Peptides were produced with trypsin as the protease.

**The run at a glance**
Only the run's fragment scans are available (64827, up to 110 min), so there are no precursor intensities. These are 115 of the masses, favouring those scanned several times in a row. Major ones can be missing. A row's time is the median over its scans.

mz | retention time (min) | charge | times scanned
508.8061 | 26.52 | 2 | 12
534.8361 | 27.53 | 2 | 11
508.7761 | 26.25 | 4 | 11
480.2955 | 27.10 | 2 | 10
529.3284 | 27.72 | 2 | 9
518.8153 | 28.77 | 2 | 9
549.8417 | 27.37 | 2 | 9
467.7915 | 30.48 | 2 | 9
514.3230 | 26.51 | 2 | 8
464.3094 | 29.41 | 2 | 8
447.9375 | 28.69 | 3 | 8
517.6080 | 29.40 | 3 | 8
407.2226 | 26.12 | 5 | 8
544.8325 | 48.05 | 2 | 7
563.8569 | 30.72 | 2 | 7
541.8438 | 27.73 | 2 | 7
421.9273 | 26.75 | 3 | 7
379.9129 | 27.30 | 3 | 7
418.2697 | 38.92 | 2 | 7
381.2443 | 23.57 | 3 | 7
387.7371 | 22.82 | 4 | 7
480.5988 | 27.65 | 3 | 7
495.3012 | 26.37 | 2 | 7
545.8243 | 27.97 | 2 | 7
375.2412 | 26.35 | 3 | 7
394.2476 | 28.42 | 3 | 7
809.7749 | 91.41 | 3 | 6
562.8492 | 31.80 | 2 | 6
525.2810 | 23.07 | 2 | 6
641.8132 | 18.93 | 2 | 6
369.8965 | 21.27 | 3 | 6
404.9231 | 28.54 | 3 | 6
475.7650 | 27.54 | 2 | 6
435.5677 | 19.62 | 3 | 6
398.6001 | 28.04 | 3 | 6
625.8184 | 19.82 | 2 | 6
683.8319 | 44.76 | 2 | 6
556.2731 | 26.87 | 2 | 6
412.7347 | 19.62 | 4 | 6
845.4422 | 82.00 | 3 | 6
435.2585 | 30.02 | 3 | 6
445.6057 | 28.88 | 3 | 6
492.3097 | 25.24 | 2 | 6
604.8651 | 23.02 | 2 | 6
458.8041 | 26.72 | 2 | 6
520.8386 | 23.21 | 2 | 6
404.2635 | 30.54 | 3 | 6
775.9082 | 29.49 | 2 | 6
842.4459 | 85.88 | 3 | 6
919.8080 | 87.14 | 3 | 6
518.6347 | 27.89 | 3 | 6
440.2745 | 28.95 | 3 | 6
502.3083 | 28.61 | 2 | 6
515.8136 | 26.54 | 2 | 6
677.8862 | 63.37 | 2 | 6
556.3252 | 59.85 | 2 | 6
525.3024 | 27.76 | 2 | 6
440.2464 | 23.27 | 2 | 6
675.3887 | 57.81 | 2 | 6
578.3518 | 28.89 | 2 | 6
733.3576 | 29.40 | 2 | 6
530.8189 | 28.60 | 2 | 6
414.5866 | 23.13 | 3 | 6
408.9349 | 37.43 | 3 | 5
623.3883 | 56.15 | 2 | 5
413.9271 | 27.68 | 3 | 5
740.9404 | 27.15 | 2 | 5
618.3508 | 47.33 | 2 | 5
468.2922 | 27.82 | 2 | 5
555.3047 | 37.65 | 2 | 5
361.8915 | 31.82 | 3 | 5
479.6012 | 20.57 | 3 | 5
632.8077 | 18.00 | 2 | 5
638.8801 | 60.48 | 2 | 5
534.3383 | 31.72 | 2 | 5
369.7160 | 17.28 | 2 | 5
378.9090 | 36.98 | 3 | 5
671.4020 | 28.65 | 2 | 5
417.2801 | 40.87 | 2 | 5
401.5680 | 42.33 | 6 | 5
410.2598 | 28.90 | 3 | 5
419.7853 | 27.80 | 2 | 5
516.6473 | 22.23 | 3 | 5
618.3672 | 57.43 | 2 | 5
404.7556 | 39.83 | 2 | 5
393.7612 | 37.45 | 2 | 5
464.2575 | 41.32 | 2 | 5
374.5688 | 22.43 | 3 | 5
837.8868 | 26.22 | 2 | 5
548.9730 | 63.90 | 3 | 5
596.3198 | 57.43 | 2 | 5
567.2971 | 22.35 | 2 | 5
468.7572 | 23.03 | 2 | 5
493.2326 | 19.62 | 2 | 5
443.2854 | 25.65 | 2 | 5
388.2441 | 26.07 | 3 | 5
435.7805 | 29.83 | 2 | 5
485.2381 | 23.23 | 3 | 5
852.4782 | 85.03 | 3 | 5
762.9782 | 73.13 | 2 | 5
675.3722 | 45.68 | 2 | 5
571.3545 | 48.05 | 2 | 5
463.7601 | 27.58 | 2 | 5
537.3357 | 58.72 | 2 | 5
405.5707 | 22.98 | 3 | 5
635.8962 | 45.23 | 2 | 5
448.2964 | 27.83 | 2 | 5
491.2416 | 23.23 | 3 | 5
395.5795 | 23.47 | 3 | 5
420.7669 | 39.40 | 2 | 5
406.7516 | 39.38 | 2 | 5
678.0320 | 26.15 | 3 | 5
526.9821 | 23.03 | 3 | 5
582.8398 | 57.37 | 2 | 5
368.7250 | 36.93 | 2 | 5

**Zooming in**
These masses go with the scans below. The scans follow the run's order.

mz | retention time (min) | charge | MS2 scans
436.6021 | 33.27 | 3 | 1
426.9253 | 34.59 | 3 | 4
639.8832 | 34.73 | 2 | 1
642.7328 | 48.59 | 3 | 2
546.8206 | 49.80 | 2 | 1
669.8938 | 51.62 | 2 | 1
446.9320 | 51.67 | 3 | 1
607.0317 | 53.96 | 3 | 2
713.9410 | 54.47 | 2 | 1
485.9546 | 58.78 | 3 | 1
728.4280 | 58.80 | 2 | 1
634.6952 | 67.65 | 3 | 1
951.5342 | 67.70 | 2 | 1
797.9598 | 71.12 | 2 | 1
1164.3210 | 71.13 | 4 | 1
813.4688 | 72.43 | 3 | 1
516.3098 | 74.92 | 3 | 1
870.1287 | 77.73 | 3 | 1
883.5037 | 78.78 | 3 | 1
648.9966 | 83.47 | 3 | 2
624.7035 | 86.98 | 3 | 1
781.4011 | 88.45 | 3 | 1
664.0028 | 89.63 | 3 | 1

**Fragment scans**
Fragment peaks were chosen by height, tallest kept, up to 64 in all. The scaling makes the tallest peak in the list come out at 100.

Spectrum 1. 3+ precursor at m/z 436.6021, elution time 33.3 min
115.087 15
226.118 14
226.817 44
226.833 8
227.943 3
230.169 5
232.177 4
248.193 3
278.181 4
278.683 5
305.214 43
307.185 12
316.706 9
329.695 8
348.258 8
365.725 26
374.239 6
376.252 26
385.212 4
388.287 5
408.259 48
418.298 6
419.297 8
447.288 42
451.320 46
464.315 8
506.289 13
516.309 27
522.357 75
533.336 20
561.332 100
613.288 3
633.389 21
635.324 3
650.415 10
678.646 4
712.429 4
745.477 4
Assignment: [TMTpro]-AANPQAK[TMTpro]
Conf.: firm, 99%
Ions assigned: {"y1 +K[TMTpro]": 451.320, "y2 +A": 522.357, "y3 +Q": 650.415, "y4 2+ +P": 374.239, "b1 +[TMTpro]-A": 376.252, "b2 +A": 447.288, "b3 +N": 561.332, "y3-NH3": 633.389, "y4-NH3 2+": 365.725, "a1": 348.258, "a2": 419.297, "a3": 533.336, "internal-PQ": 226.118, "intact tag": 305.214}

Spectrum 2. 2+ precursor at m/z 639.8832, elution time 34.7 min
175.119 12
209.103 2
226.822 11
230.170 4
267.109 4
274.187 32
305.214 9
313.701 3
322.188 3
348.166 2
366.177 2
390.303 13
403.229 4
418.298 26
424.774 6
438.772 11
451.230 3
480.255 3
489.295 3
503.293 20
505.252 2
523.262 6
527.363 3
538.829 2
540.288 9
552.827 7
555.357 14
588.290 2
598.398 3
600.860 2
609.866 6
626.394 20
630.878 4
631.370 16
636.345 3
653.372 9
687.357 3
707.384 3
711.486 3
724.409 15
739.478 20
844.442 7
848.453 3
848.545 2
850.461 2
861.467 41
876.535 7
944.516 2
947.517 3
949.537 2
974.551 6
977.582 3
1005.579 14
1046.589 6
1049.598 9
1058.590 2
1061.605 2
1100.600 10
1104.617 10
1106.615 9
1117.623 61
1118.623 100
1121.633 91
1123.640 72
Assignment: [TMTpro]-IHAIHEVR
Conf.: firm, 99%
Ions assigned: {"y1 +R": 175.119, "y2 +V": 274.187, "y3 +E": 403.229, "y4 +H": 540.288, "y5 +I": 653.372, "y6 +A": 724.409, "y7 +H": 861.467, "b1 +[TMTpro]-I": 418.298, "b2 +H": 555.357, "b3 +A": 626.394, "b4 +I": 739.478, "b5 +H": 876.535, "b5 2+": 438.772, "b6 +E": 1005.579, "b6 2+": 503.293, "b7 2+ +V": 552.827, "y4-NH3": 523.262, "y5-NH3": 636.345, "y6-NH3": 707.384, "y7-NH3": 844.442, "a1": 390.303, "a2": 527.363, "a3": 598.398, "a4": 711.486, "a5": 848.545, "a6": 977.582, "precursor-H2O 2+": 630.878, "precursor-NH3 2+": 631.370, "internal-HA": 209.103, "internal-HE": 267.109, "internal-HAI": 322.188, "internal-HEV-H2O": 348.166, "internal-HEV": 366.177, "internal-AIHE": 451.230, "intact tag": 305.214}

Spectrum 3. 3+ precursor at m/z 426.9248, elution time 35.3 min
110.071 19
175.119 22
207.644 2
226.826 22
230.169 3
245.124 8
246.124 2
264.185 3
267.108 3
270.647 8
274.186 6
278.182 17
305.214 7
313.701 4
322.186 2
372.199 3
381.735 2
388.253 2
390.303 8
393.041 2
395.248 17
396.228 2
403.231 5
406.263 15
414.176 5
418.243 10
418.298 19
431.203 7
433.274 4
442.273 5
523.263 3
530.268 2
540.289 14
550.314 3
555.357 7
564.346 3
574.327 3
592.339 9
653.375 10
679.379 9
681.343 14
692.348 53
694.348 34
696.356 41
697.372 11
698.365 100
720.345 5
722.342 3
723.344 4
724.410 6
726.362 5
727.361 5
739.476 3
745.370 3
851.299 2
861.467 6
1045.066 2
The same neutral mass as scan 2, at another charge. Shared peaks include scan 2's b4, y1, y2, y3, y4, y5, y6 and y7.
Assignment: [TMTpro]-IHAIHEVR
Conf.: firm, 99%
Ions assigned: {"y1 +R": 175.119, "y2 +V": 274.186, "y3 +E": 403.231, "y4 +H": 540.289, "y4 2+": 270.647, "y5 +I": 653.375, "y6 +A": 724.410, "y7 +H": 861.467, "b1 +[TMTpro]-I": 418.298, "b2 +H": 555.357, "b2 2+": 278.182, "b3 2+ +A": 313.701, "b4 +I": 739.476, "y4-NH3": 523.263, "a1": 390.303, "internal-HAI": 322.186, "imm. H": 110.071, "intact tag": 305.214}

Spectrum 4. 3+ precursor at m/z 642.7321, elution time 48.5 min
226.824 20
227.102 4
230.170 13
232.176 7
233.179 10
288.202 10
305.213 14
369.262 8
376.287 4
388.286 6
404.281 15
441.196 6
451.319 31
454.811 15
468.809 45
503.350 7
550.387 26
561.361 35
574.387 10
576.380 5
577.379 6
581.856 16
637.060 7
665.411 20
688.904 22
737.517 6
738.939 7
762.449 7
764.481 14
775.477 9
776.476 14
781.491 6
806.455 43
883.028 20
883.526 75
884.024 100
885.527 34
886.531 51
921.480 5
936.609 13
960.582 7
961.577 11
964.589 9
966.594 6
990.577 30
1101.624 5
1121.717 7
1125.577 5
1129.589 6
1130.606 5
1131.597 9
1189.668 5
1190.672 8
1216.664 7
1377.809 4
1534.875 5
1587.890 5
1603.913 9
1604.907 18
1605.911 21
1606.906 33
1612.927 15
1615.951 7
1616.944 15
Assignment: [TMTpro]-K[TMTpro]AQPEVDVK[TMTpro]
Conf.: firm, 99%
Ions assigned: {"y1 +K[TMTpro]": 451.319, "y2 +V": 550.387, "y3 +D": 665.411, "y4 +V": 764.481, "y6 +PE": 990.577, "y8 +AQ": 1189.668, "b1 +[TMTpro]-K[TMTpro]": 737.517, "b1 2+": 369.262, "b3 +AQ": 936.609, "b3 2+": 468.809, "b5 2+ +PE": 581.856, "b7 2+ +VD": 688.904, "precursor-NH3 3+": 637.060, "internal-PEVD": 441.196, "intact tag": 305.213, "y8 isotope": 1190.672}

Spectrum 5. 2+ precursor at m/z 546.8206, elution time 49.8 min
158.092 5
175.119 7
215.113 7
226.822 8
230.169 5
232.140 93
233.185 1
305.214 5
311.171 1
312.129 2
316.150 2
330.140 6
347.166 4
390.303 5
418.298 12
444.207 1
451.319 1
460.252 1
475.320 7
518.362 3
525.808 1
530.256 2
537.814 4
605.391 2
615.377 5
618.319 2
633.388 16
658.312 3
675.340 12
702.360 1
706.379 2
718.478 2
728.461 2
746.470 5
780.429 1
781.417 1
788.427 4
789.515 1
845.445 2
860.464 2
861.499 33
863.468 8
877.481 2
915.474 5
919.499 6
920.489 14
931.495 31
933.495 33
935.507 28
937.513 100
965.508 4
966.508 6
Assignment: [TMTpro]-LGASLDGR
Conf.: firm, 99%
Ions assigned: {"y1 +R": 175.119, "y2 +G": 232.140, "y3 +D": 347.166, "y4 +L": 460.252, "y6 +AS": 618.319, "y7 +G": 675.340, "b1 +[TMTpro]-L": 418.298, "b2 +G": 475.320, "b4 +AS": 633.388, "b5 +L": 746.470, "b6 +D": 861.499, "y1-NH3": 158.092, "y2-NH3": 215.113, "y3-NH3": 330.140, "y5-NH3": 530.256, "y7-NH3": 658.312, "b4-H2O": 615.377, "b5-H2O": 728.461, "a1": 390.303, "a3": 518.362, "a4": 605.391, "a5": 718.478, "precursor-H2O 2+": 537.814, "internal-SLD": 316.150, "intact tag": 305.214}

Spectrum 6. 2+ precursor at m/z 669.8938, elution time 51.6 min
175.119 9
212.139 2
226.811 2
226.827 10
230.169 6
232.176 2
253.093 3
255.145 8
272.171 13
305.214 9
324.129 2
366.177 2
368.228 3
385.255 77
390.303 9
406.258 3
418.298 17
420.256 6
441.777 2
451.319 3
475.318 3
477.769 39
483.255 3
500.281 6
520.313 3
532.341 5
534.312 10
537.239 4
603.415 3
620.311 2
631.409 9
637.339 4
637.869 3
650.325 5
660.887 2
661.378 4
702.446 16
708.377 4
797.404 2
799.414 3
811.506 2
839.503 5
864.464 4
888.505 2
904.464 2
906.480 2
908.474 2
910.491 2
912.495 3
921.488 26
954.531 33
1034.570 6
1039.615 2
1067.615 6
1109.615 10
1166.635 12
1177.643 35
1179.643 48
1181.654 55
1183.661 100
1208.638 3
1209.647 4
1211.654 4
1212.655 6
Assignment: [TMTpro]-IGGVAHDLPR
Conf.: firm, 99%
Ions assigned: {"y1 +R": 175.119, "y2 +P": 272.171, "y3 +L": 385.255, "y4 +D": 500.281, "y5 +H": 637.339, "y6 +A": 708.377, "y8 +GV": 864.464, "y9 +G": 921.488, "b1 +[TMTpro]-I": 418.298, "b2 +G": 475.318, "b3 +G": 532.341, "b4 +V": 631.409, "b5 +A": 702.446, "b6 +H": 839.503, "b6 2+": 420.256, "b7 +D": 954.531, "b7 2+": 477.769, "b8 +L": 1067.615, "b8 2+": 534.312, "y2-NH3": 255.145, "y3-NH3": 368.228, "y4-NH3": 483.255, "y5-NH3": 620.311, "y9-NH3": 904.464, "a1": 390.303, "a4": 603.415, "a6": 811.506, "a8": 1039.615, "precursor-H2O 2+": 660.887, "precursor-NH3 2+": 661.378, "internal-HD": 253.093, "internal-AHD": 324.129, "internal-HDL": 366.177, "intact tag": 305.214}

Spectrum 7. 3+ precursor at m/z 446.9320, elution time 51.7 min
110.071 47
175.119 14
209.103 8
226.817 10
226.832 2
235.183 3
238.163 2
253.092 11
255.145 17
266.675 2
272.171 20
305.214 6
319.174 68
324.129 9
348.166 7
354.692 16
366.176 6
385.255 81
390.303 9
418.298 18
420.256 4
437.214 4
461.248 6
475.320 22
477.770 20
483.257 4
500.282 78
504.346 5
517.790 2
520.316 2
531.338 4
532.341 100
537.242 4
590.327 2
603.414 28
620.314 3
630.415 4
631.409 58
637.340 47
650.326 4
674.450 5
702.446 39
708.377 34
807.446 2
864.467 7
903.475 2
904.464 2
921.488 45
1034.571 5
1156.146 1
The same neutral mass as scan 6, at another charge and at about the same time. The peaks in common include that scan's y1, y2, y3, y4, y5, y6, y8 and y9.
Assignment: [TMTpro]-IGGVAHDLPR
Conf.: firm, 99%
Ions assigned: {"y1 +R": 175.119, "y2 +P": 272.171, "y3 +L": 385.255, "y4 +D": 500.282, "y5 +H": 637.340, "y5 2+": 319.174, "y6 +A": 708.377, "y6 2+": 354.692, "y7 +V": 807.446, "y8 +G": 864.467, "y9 +G": 921.488, "y9 2+": 461.248, "b1 +[TMTpro]-I": 418.298, "b2 +G": 475.320, "b3 +G": 532.341, "b4 +V": 631.409, "b5 +A": 702.446, "b6 2+ +H": 420.256, "b7 2+ +D": 477.770, "y2-NH3": 255.145, "y4-NH3": 483.257, "y5-NH3": 620.314, "y9-H2O": 903.475, "y9-NH3": 904.464, "a1": 390.303, "a3": 504.346, "a4": 603.414, "a5": 674.450, "internal-AH": 209.103, "internal-HD": 253.092, "internal-AHD": 324.129, "internal-HDL": 366.176, "internal-AHDL": 437.214, "imm. H": 110.071, "intact tag": 305.214}

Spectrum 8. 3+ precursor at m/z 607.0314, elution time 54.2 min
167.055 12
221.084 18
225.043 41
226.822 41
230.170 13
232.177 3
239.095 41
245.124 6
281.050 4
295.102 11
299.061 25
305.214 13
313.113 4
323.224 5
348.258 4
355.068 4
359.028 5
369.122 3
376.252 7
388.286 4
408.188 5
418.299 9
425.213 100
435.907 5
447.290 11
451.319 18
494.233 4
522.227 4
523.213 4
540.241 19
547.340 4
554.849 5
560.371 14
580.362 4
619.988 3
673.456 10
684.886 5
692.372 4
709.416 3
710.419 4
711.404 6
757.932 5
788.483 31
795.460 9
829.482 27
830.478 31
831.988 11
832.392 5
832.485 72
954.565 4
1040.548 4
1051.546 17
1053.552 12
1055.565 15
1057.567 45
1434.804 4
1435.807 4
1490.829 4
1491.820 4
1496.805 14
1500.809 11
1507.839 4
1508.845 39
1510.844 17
Assignment: [TMTpro]-LEK[TMTpro]EMEK[TMTpro]
Conf.: fair, 75%
Ions assigned: {"y1 +K[TMTpro]": 451.319, "y2 +E": 580.362, "y3 +M": 711.404, "b1 +[TMTpro]-L": 418.299, "b2 +E": 547.340, "b4 2+ +K[TMTpro]E": 554.849, "b6 2+ +ME": 684.886, "intact tag": 305.214}

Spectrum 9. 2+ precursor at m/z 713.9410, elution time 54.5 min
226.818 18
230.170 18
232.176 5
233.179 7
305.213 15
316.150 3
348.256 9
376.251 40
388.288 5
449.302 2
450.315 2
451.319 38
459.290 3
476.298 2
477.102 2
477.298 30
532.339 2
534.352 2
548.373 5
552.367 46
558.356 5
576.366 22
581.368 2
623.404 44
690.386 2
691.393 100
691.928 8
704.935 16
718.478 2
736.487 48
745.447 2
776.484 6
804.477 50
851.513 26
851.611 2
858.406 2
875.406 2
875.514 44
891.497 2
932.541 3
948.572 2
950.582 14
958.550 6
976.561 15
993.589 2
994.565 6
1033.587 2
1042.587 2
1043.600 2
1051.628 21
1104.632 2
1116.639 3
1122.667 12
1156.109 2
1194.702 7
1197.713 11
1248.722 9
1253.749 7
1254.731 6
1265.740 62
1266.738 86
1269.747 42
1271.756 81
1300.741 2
Assignment: [TMTpro]-ATVDIATK[TMTpro]
Conf.: firm, 99%
Ions assigned: {"y1 +K[TMTpro]": 451.319, "y2 +T": 552.367, "y3 +A": 623.404, "y4 +I": 736.487, "y5 +D": 851.513, "y6 +V": 950.582, "y7 +T": 1051.628, "b1 +[TMTpro]-A": 376.251, "b2 +T": 477.298, "b3 +V": 576.366, "b4 +D": 691.393, "b5 +I": 804.477, "b6 +A": 875.514, "b7 +T": 976.561, "y2-H2O": 534.352, "y4-H2O": 718.478, "b2-H2O": 459.290, "b3-H2O": 558.356, "b7-H2O": 958.550, "a1": 348.256, "a2": 449.302, "a3": 548.373, "a5": 776.484, "a7": 948.572, "precursor-H2O 2+": 704.935, "internal-TVD": 316.150, "intact tag": 305.213}

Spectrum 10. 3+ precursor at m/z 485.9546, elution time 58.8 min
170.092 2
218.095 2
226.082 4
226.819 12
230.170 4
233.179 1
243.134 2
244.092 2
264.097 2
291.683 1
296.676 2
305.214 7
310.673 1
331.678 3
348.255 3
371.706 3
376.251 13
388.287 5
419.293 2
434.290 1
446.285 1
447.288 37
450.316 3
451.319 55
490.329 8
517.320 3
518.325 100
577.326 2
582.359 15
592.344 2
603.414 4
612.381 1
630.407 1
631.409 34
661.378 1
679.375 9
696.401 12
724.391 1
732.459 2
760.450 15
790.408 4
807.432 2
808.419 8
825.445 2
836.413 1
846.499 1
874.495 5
Assignment: [TMTpro]-AAALENMK[TMTpro]
Conf.: firm, 99%
Ions assigned: {"y1 +K[TMTpro]": 451.319, "y2 +M": 582.359, "y2 2+": 291.683, "y3 +N": 696.401, "y4 +E": 825.445, "b1 +[TMTpro]-A": 376.251, "b2 +A": 447.288, "b3 +A": 518.325, "b4 +L": 631.409, "b5 +E": 760.450, "b6 +N": 874.495, "y1-NH3": 434.290, "y3-NH3": 679.375, "y4-H2O": 807.432, "y4-NH3": 808.419, "a1": 348.255, "a2": 419.293, "a3": 490.329, "a4": 603.414, "a5": 732.459, "a6": 846.499, "internal-EN-H2O": 226.082, "internal-LE": 243.134, "internal-EN": 244.092, "intact tag": 305.214}

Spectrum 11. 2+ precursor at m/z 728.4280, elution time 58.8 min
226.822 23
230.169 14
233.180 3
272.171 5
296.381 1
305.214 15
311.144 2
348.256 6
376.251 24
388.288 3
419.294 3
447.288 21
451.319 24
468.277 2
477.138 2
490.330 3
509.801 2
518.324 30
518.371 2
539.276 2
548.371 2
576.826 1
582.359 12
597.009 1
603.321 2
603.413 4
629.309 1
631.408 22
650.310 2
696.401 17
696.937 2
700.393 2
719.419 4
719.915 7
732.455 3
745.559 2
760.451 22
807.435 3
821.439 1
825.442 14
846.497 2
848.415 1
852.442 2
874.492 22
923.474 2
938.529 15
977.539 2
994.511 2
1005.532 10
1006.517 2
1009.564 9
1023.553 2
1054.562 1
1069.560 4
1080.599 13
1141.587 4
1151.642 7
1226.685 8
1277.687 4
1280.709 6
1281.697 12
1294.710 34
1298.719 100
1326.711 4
The same neutral mass as scan 10, at another charge and at about the same time. Shared peaks include that scan's b3, b4, b5, b6, y1, y2, y3 and y4.
Assignment: [TMTpro]-AAALENMK[TMTpro]
Conf.: firm, 99%
Ions assigned: {"y1 +K[TMTpro]": 451.319, "y2 +M": 582.359, "y3 +N": 696.401, "y4 +E": 825.442, "y5 +L": 938.529, "y6 +A": 1009.564, "y7 +A": 1080.599, "b1 +[TMTpro]-A": 376.251, "b2 +A": 447.288, "b3 +A": 518.324, "b4 +L": 631.408, "b5 +E": 760.451, "b6 +N": 874.492, "b7 +M": 1005.532, "y4-H2O": 807.435, "a1": 348.256, "a2": 419.294, "a3": 490.330, "a4": 603.413, "a5": 732.455, "a6": 846.497, "a7": 977.539, "precursor-H2O 2+": 719.419, "precursor-NH3 2+": 719.915, "intact tag": 305.214}

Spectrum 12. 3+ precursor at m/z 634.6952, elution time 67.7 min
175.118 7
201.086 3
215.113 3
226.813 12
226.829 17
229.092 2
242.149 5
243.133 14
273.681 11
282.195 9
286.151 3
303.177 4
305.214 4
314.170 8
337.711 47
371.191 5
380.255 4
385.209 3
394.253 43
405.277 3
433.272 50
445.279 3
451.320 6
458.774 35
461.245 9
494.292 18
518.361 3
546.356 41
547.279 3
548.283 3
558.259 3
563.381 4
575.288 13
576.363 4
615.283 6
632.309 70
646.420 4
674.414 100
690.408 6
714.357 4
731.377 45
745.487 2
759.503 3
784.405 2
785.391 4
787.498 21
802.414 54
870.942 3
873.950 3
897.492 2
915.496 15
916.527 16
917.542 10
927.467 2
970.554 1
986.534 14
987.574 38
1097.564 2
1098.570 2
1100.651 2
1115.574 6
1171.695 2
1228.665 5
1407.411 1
Assignment: [TMTpro]-QIQIEAIAVGNGTAGR
Conf.: firm, 99%
Ions assigned: {"y1 +R": 175.118, "y3 +AG": 303.177, "y5 +GT": 461.245, "y6 +N": 575.288, "y7 +G": 632.309, "y8 +V": 731.377, "y9 +A": 802.414, "y10 +I": 915.496, "y11 +A": 986.534, "y12 +E": 1115.574, "y13 +I": 1228.665, "b1 +[TMTpro]-Q": 433.272, "b2 +I": 546.356, "b3 +Q": 674.414, "b4 +I": 787.498, "b6 +EA": 987.574, "b7 +I": 1100.651, "b8 +A": 1171.695, "y2-NH3": 215.113, "y3-NH3": 286.151, "y6-NH3": 558.259, "y7-NH3": 615.283, "y8-NH3": 714.357, "y9-H2O": 784.405, "y9-NH3": 785.391, "y10-H2O": 897.492, "y12-H2O": 1097.564, "b6-NH3": 970.554, "a1": 405.277, "a2": 518.361, "a3": 646.420, "a4": 759.503, "internal-EA": 201.086, "internal-GNG": 229.092, "internal-IQ": 242.149, "internal-IE": 243.133, "internal-IEA": 314.170, "internal-QIE": 371.191, "internal-EAIA": 385.209, "intact tag": 305.214}

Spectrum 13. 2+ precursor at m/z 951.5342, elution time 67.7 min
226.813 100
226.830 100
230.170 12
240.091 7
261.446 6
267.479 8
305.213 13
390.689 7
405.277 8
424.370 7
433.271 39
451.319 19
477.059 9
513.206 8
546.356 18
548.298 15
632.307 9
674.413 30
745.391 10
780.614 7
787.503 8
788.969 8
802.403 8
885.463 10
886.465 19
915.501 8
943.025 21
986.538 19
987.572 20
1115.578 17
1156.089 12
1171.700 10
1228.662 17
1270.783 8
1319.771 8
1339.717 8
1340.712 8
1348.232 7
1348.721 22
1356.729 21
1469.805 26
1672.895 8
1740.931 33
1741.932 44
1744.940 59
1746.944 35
Same neutral mass as scan 12, in a different charge state and at about the same time. Shared peaks include scan 12's b4, b6, b8, y7, y10, y11, y12 and y13.
Assignment: [TMTpro]-QIQIEAIAVGNGTAGR
Conf.: good, 90%
Ions assigned: {"y7": 632.307, "y10 +IAV": 915.501, "y11 +A": 986.538, "y12 +E": 1115.578, "y13 +I": 1228.662, "y14 +Q": 1356.729, "y15 +I": 1469.805, "b1 +[TMTpro]-Q": 433.271, "b2 +I": 546.356, "b3 +Q": 674.413, "b4 +I": 787.503, "b6 +EA": 987.572, "b8 +IA": 1171.700, "a1": 405.277, "precursor-NH3 2+": 943.025, "intact tag": 305.213}

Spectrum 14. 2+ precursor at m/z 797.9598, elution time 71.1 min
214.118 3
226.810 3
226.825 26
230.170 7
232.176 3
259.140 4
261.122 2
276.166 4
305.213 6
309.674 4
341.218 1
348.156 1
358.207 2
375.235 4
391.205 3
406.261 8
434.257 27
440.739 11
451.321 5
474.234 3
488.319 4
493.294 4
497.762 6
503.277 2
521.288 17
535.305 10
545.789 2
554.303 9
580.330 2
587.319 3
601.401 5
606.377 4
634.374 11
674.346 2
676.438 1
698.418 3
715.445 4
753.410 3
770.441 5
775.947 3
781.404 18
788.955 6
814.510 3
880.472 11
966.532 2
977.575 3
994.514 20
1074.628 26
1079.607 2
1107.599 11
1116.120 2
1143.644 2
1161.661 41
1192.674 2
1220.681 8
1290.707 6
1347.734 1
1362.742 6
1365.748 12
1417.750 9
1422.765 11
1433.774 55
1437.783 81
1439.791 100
Assignment: [TMTpro]-ESPYVNLIVTR
Conf.: firm, 99%
Ions assigned: {"y2 +TR": 276.166, "y3 +V": 375.235, "y4 +I": 488.319, "y5 +L": 601.401, "y6 +N": 715.445, "y7 +V": 814.510, "y8 +Y": 977.575, "y9 +P": 1074.628, "y10 +S": 1161.661, "b1 +[TMTpro]-E": 434.257, "b2 +S": 521.288, "b4 +PY": 781.404, "b5 +V": 880.472, "b6 +N": 994.514, "b7 +L": 1107.599, "b8 +I": 1220.681, "y2-NH3": 259.140, "y3-NH3": 358.207, "y6-NH3": 698.418, "y10-H2O": 1143.644, "b2-H2O": 503.277, "a1": 406.261, "a2": 493.294, "a4": 753.410, "a7": 1079.607, "precursor-H2O 2+": 788.955, "internal-NLI": 341.218, "internal-SPY": 348.156, "internal-PYVN": 474.234, "internal-PYVNL": 587.319, "intact tag": 305.213}

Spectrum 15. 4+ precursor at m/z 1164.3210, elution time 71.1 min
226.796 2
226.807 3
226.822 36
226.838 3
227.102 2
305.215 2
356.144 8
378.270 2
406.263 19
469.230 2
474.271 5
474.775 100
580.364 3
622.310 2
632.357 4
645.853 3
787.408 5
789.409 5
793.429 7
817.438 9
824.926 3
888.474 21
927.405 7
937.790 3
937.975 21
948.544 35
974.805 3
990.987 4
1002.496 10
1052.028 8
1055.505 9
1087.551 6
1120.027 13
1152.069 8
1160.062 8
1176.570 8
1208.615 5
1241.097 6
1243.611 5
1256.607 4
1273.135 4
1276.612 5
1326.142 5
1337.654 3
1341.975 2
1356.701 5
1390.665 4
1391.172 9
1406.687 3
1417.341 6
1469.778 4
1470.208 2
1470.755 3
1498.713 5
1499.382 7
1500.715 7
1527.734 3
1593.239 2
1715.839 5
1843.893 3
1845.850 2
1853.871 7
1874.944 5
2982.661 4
Assignment: [TMTpro]-TPEGQAPEEIIMDQHEEIEAVEPEASAEQVDPRDEK[TMTpro]
Conf.: firm, 99%
Ions assigned: {"y2 +EK[TMTpro]": 580.364, "y5 +PRD": 948.544, "y5 2+": 474.775, "y8 2+ +QVD": 645.853, "y11 2+ +SAE": 789.409, "y12 2+ +A": 824.926, "y14 +PE": 1874.944, "y14 2+": 937.975, "y15 2+ +E": 1002.496, "y16 2+ +V": 1052.028, "y17 2+ +A": 1087.551, "y18 2+ +E": 1152.069, "y19 2+ +I": 1208.615, "y20 2+ +E": 1273.135, "y21 2+ +E": 1337.654, "y22 3+ +H": 937.790, "y23 2+ +Q": 1470.208, "y24 2+ +D": 1527.734, "y25 2+ +M": 1593.239, "b1 +[TMTpro]-T": 406.263, "b3 +PE": 632.357, "b5 +GQ": 817.438, "b6 +A": 888.474, "b9 +PEE": 1243.611, "b10 +I": 1356.701, "b11 +I": 1469.778, "b13 +MD": 1715.839, "b14 +Q": 1843.893, "b15 2+ +H": 990.987, "b16 2+ +E": 1055.505, "b17 2+ +E": 1120.027, "b18 2+ +I": 1176.570, "b19 2+ +E": 1241.097, "b20 2+ +A": 1276.612, "b21 2+ +V": 1326.142, "b22 2+ +E": 1390.665, "b31 2+": 1853.871, "a1": 378.270, "precursor-NH3 4+": 1160.062, "internal-PE": 227.102, "internal-PEE": 356.144, "internal-PEEI": 469.230, "intact tag": 305.215, "b22 2+ isotope": 1391.172}

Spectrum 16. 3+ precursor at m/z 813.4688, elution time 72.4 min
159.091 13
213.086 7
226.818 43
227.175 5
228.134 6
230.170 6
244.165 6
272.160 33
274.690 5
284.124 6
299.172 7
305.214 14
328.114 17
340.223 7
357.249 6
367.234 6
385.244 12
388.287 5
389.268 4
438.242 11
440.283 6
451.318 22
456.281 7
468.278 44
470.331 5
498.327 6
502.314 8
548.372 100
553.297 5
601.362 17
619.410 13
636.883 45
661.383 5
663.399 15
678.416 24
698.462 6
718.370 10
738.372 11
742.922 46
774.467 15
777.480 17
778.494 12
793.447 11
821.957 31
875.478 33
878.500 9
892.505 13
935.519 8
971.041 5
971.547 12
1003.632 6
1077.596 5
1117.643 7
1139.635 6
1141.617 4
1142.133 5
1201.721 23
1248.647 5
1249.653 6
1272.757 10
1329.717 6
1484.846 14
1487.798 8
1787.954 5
Assignment: TGILLANLGTPDAPTPEAVK[TMTpro]R
Conf.: firm, 99%
Ions assigned: {"y4 2+": 389.268, "y6 2+ +PE": 502.314, "y8 +PT": 1201.721, "y8 2+": 601.362, "y9 +A": 1272.757, "y9 2+": 636.883, "y11 +PD": 1484.846, "y11 2+": 742.922, "y12 2+ +T": 793.447, "y13 2+ +G": 821.957, "y14 2+ +L": 878.500, "y15 2+ +N": 935.519, "y16 2+ +A": 971.041, "b3 +TGI": 272.160, "b4 +L": 385.244, "b5 +L": 498.327, "b4-H2O": 367.234, "a3": 244.165, "a4": 357.249, "a5": 470.331, "internal-PDA": 284.124, "internal-LAN": 299.172, "intact tag": 305.214}

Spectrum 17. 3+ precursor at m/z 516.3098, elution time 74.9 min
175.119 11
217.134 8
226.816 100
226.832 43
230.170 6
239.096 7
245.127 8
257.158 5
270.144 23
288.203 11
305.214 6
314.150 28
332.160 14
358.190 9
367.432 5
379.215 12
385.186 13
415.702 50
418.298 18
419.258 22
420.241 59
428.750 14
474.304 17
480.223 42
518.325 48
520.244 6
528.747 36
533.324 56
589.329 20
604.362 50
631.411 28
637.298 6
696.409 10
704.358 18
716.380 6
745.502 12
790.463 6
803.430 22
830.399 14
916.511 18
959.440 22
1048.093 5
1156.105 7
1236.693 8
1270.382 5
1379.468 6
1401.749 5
Assignment: [TMTpro]-NVLLVDDSIVR
Conf.: firm, 99%
Ions assigned: {"y1 +R": 175.119, "y4 +SIV": 474.304, "y5 +D": 589.329, "y6 +D": 704.358, "y7 +V": 803.430, "y8 +L": 916.511, "b1 +[TMTpro]-N": 419.258, "b2 +V": 518.325, "b3 +L": 631.411, "y2-NH3": 257.158, "intact tag": 305.214}

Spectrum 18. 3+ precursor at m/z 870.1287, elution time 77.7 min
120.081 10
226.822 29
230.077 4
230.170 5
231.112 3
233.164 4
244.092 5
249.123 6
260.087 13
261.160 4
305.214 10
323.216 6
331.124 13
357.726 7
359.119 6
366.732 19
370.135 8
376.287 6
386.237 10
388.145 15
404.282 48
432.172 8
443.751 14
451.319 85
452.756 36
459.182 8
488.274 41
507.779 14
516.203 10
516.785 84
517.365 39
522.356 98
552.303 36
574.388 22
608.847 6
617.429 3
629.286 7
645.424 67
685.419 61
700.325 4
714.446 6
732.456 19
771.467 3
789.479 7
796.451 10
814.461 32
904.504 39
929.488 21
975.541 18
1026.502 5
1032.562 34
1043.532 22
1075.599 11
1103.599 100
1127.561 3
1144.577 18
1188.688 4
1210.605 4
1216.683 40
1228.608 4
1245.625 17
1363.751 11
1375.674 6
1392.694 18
Assignment: [TMTpro]-VLGASGDAGAIFTTNDEYAK[TMTpro]
Conf.: firm, 99%
Ions assigned: {"y1 +K[TMTpro]": 451.319, "y2 +A": 522.356, "y3 +Y": 685.419, "y4 +E": 814.461, "y5 +D": 929.488, "y6 +N": 1043.532, "y7 +T": 1144.577, "y8 +T": 1245.625, "y9 +F": 1392.694, "b1 +[TMTpro]-V": 404.282, "b2 +L": 517.365, "b3 +G": 574.388, "b4 +A": 645.424, "b5 +S": 732.456, "b6 +G": 789.479, "b7 +D": 904.504, "b8 +A": 975.541, "b9 +G": 1032.562, "b10 +A": 1103.599, "b11 +I": 1216.683, "b12 +F": 1363.751, "y4-H2O": 796.451, "y6-NH3": 1026.502, "y7-NH3": 1127.561, "y8-NH3": 1228.608, "y9-NH3": 1375.674, "b5-H2O": 714.446, "b6-H2O": 771.467, "a1": 376.287, "a4": 617.429, "a10": 1075.599, "a11": 1188.688, "internal-ND": 230.077, "internal-FT-H2O": 231.112, "internal-IF-CO": 233.164, "internal-GDA": 244.092, "internal-FT": 249.123, "internal-SGD": 260.087, "internal-IF": 261.160, "internal-TND": 331.124, "internal-NDE": 359.119, "internal-TTND": 432.172, "imm. F": 120.081, "intact tag": 305.214}

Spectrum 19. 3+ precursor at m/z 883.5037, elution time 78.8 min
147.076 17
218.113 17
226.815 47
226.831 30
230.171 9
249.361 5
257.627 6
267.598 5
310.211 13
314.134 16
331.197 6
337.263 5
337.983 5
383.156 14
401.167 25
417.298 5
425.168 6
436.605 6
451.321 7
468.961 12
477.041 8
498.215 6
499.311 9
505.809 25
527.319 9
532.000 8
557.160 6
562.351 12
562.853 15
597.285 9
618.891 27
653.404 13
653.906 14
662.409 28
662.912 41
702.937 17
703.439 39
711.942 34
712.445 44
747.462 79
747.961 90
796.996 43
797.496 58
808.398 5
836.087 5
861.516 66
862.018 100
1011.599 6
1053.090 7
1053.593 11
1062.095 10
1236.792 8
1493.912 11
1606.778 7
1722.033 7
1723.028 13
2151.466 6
Assignment: [TMTpro]-GK[TMTpro]TDLISVAVEPTDSPVIAQ
Conf.: firm, 99%
Ions assigned: {"y1 +Q": 147.076, "y2 +A": 218.113, "y3 +I": 331.197, "y5 +PV": 527.319, "b4 2+": 505.809, "b5 2+ +L": 562.351, "b6 2+ +I": 618.891, "b7 2+ +S": 662.409, "b8 2+ +V": 711.942, "b9 +A": 1493.912, "b9 2+": 747.462, "b10 2+ +V": 796.996, "b11 +E": 1722.033, "b11 2+": 861.516, "b7-H2O 2+": 653.404, "b8-H2O 2+": 702.937, "b15-NH3 2+": 1053.090, "internal-PVI": 310.211, "internal-PTD": 314.134, "internal-PTDS": 401.167, "internal-PTDSP": 498.215, "internal-PTDSPV": 597.285, "b5 2+ isotope": 562.853, "b7-H2O 2+ isotope": 653.906, "b7 2+ isotope": 662.912, "b8 2+ isotope": 712.445, "b9 2+ isotope": 747.961, "b10 2+ isotope": 797.496, "b11 2+ isotope": 862.018, "b15-NH3 2+ isotope": 1053.593, "b11 isotope": 1723.028}

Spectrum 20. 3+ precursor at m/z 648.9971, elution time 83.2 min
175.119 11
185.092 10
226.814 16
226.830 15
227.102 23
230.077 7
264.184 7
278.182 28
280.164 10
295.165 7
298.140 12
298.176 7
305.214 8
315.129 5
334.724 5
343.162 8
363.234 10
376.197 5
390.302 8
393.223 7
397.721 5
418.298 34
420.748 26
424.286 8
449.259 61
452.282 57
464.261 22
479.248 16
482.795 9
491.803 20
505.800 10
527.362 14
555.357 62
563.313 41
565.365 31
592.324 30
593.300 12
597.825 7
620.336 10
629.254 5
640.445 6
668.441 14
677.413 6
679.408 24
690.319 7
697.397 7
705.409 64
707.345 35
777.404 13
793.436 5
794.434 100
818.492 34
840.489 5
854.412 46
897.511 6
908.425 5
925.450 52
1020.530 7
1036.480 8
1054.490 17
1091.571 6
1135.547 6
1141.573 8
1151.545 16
Assignment: [TMTpro]-FLNDPQ[Deamidated]AFNEAFAR
Conf.: firm, 99%
Ions assigned: {"y1 +R": 175.119, "y3 +FA": 393.223, "y4 +A": 464.261, "y5 +E": 593.300, "y6 +N": 707.345, "y7 +F": 854.412, "y8 +A": 925.450, "y9 +Q[Deamidated]": 1054.490, "y10 +P": 1151.545, "b1 +[TMTpro]-F": 452.282, "b2 +L": 565.365, "b3 +N": 679.408, "b4 +D": 794.434, "b6 +PQ[Deamidated]": 1020.530, "b7 +A": 1091.571, "y3-NH3": 376.197, "y6-NH3": 690.319, "y8-NH3": 908.425, "y9-H2O": 1036.480, "b4-NH3": 777.404, "a1": 424.286, "internal-PQ[Deamidated]": 227.102, "internal-ND": 230.077, "internal-PQ[Deamidated]A": 298.140, "internal-NEA": 315.129, "internal-LND": 343.162, "intact tag": 305.214}

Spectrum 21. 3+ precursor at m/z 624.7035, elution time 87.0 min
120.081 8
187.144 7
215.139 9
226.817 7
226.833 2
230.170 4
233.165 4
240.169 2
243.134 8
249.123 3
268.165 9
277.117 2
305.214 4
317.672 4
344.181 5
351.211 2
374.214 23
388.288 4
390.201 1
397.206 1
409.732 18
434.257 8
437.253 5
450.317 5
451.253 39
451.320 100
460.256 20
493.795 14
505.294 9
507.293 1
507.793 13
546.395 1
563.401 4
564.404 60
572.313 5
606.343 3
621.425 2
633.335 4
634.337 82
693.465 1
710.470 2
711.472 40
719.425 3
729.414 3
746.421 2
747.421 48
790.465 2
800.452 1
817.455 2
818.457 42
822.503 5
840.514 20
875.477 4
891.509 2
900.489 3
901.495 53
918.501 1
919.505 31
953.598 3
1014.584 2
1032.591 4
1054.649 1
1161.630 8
Assignment: [TMTpro]-EAELATLEFLK[TMTpro]
Conf.: firm, 99%
Ions assigned: {"y1 +K[TMTpro]": 451.320, "y2 +L": 564.404, "y3 +F": 711.472, "y4 +E": 840.514, "y5 +L": 953.598, "y6 +T": 1054.649, "b1 +[TMTpro]-E": 434.257, "b2 +A": 505.294, "b3 +E": 634.337, "b4 +L": 747.421, "b5 +A": 818.457, "b6 +T": 919.505, "b7 +L": 1032.591, "b8 +E": 1161.630, "y2-H2O": 546.395, "y3-H2O": 693.465, "y4-H2O": 822.503, "b4-H2O": 729.414, "b5-H2O": 800.452, "b6-H2O": 901.495, "b7-H2O": 1014.584, "a3": 606.343, "a4": 719.425, "a5": 790.465, "a6": 891.509, "internal-TL-CO": 187.144, "internal-TL": 215.139, "internal-EL": 243.134, "internal-EF-CO": 249.123, "internal-EF": 277.117, "internal-TLE": 344.181, "internal-LEF": 390.201, "imm. F": 120.081, "intact tag": 305.214}

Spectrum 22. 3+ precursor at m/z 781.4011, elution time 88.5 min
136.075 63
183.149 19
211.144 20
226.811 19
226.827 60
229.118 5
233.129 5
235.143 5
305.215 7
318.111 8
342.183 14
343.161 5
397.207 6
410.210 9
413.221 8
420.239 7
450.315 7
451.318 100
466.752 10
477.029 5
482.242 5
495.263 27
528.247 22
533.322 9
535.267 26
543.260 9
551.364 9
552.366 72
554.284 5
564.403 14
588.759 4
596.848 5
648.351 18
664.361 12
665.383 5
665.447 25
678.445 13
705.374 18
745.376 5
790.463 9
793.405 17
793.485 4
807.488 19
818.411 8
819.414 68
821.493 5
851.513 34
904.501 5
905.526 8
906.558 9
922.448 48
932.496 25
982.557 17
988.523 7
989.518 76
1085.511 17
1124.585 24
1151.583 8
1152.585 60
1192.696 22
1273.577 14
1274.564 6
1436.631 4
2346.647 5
Assignment: [TMTpro]-LDMEEYMGYVENLK[TMTpro]
Conf.: firm, 99%
Ions assigned: {"y1 +K[TMTpro]": 451.318, "y2 +L": 564.403, "y3 +N": 678.445, "y4 +E": 807.488, "y5 +V": 906.558, "b2 +[TMTpro]-LD": 533.322, "b3 +M": 664.361, "b4 +E": 793.405, "b5 +E": 922.448, "b6 +Y": 1085.511, "b8 +MG": 1273.577, "b9 +Y": 1436.631, "y4-NH3": 790.463, "internal-VEN": 343.161, "imm. Y": 136.075, "intact tag": 305.215}
Looks chimeric with: [TMTpro]-DDLGNLGYPLMADLTK[TMTpro], 3+, precursor 782.09. Ions: b2 535.267, y2 552.366, b3 648.351, y3 665.447, b4 705.374, b5 819.414, y5 851.513, b6 932.496, y6 982.557, b7 989.518, b8 1152.585, y8 1192.696

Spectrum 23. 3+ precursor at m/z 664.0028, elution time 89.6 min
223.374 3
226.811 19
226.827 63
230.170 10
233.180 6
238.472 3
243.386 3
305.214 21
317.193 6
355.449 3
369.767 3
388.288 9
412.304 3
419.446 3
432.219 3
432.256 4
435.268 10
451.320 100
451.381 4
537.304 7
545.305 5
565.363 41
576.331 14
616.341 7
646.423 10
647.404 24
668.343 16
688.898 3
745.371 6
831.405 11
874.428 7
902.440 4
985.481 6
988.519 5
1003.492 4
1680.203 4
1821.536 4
Assignment: [TMTpro]-MTMYATLEEAIDAAR
Conf.: firm, 99%
Ions assigned: {"y3 +AAR": 317.193, "y4 +D": 432.219, "y5 +I": 545.305, "y6 +A": 616.341, "y8 +EE": 874.428, "b2 +[TMTpro]-MT": 537.304, "b3 +M": 668.343, "b4 +Y": 831.405, "b5 +A": 902.440, "b6 +T": 1003.492, "b6-H2O": 985.481, "intact tag": 305.214}

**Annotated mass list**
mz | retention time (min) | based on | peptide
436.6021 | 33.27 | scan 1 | [TMTpro]-AANPQAK[TMTpro]
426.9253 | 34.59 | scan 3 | [TMTpro]-IHAIHEVR
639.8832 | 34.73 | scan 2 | [TMTpro]-IHAIHEVR
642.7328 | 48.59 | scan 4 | [TMTpro]-K[TMTpro]AQPEVDVK[TMTpro]
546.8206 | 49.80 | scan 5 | [TMTpro]-LGASLDGR
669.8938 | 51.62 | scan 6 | [TMTpro]-IGGVAHDLPR
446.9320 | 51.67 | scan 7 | [TMTpro]-IGGVAHDLPR
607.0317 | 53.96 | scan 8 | [TMTpro]-LEK[TMTpro]EMEK[TMTpro] (uncertain)
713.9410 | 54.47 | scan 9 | [TMTpro]-ATVDIATK[TMTpro]
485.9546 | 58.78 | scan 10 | [TMTpro]-AAALENMK[TMTpro]
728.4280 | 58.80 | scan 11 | [TMTpro]-AAALENMK[TMTpro]
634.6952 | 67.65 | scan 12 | [TMTpro]-QIQIEAIAVGNGTAGR
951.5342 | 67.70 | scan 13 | [TMTpro]-QIQIEAIAVGNGTAGR
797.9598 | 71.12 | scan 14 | [TMTpro]-ESPYVNLIVTR
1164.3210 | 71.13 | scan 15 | [TMTpro]-TPEGQAPEEIIMDQHEEIEAVEPEASAEQVDPRDEK[TMTpro]
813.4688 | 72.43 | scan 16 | TGILLANLGTPDAPTPEAVK[TMTpro]R
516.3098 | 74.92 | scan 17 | [TMTpro]-NVLLVDDSIVR
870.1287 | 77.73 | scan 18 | [TMTpro]-VLGASGDAGAIFTTNDEYAK[TMTpro]
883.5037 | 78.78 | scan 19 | [TMTpro]-GK[TMTpro]TDLISVAVEPTDSPVIAQ
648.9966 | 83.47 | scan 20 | [TMTpro]-FLNDPQ[Deamidated]AFNEAFAR
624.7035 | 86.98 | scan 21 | [TMTpro]-EAELATLEFLK[TMTpro]
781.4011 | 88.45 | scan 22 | [TMTpro]-LDMEEYMGYVENLK[TMTpro]
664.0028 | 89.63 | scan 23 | [TMTpro]-MTMYATLEEAIDAAR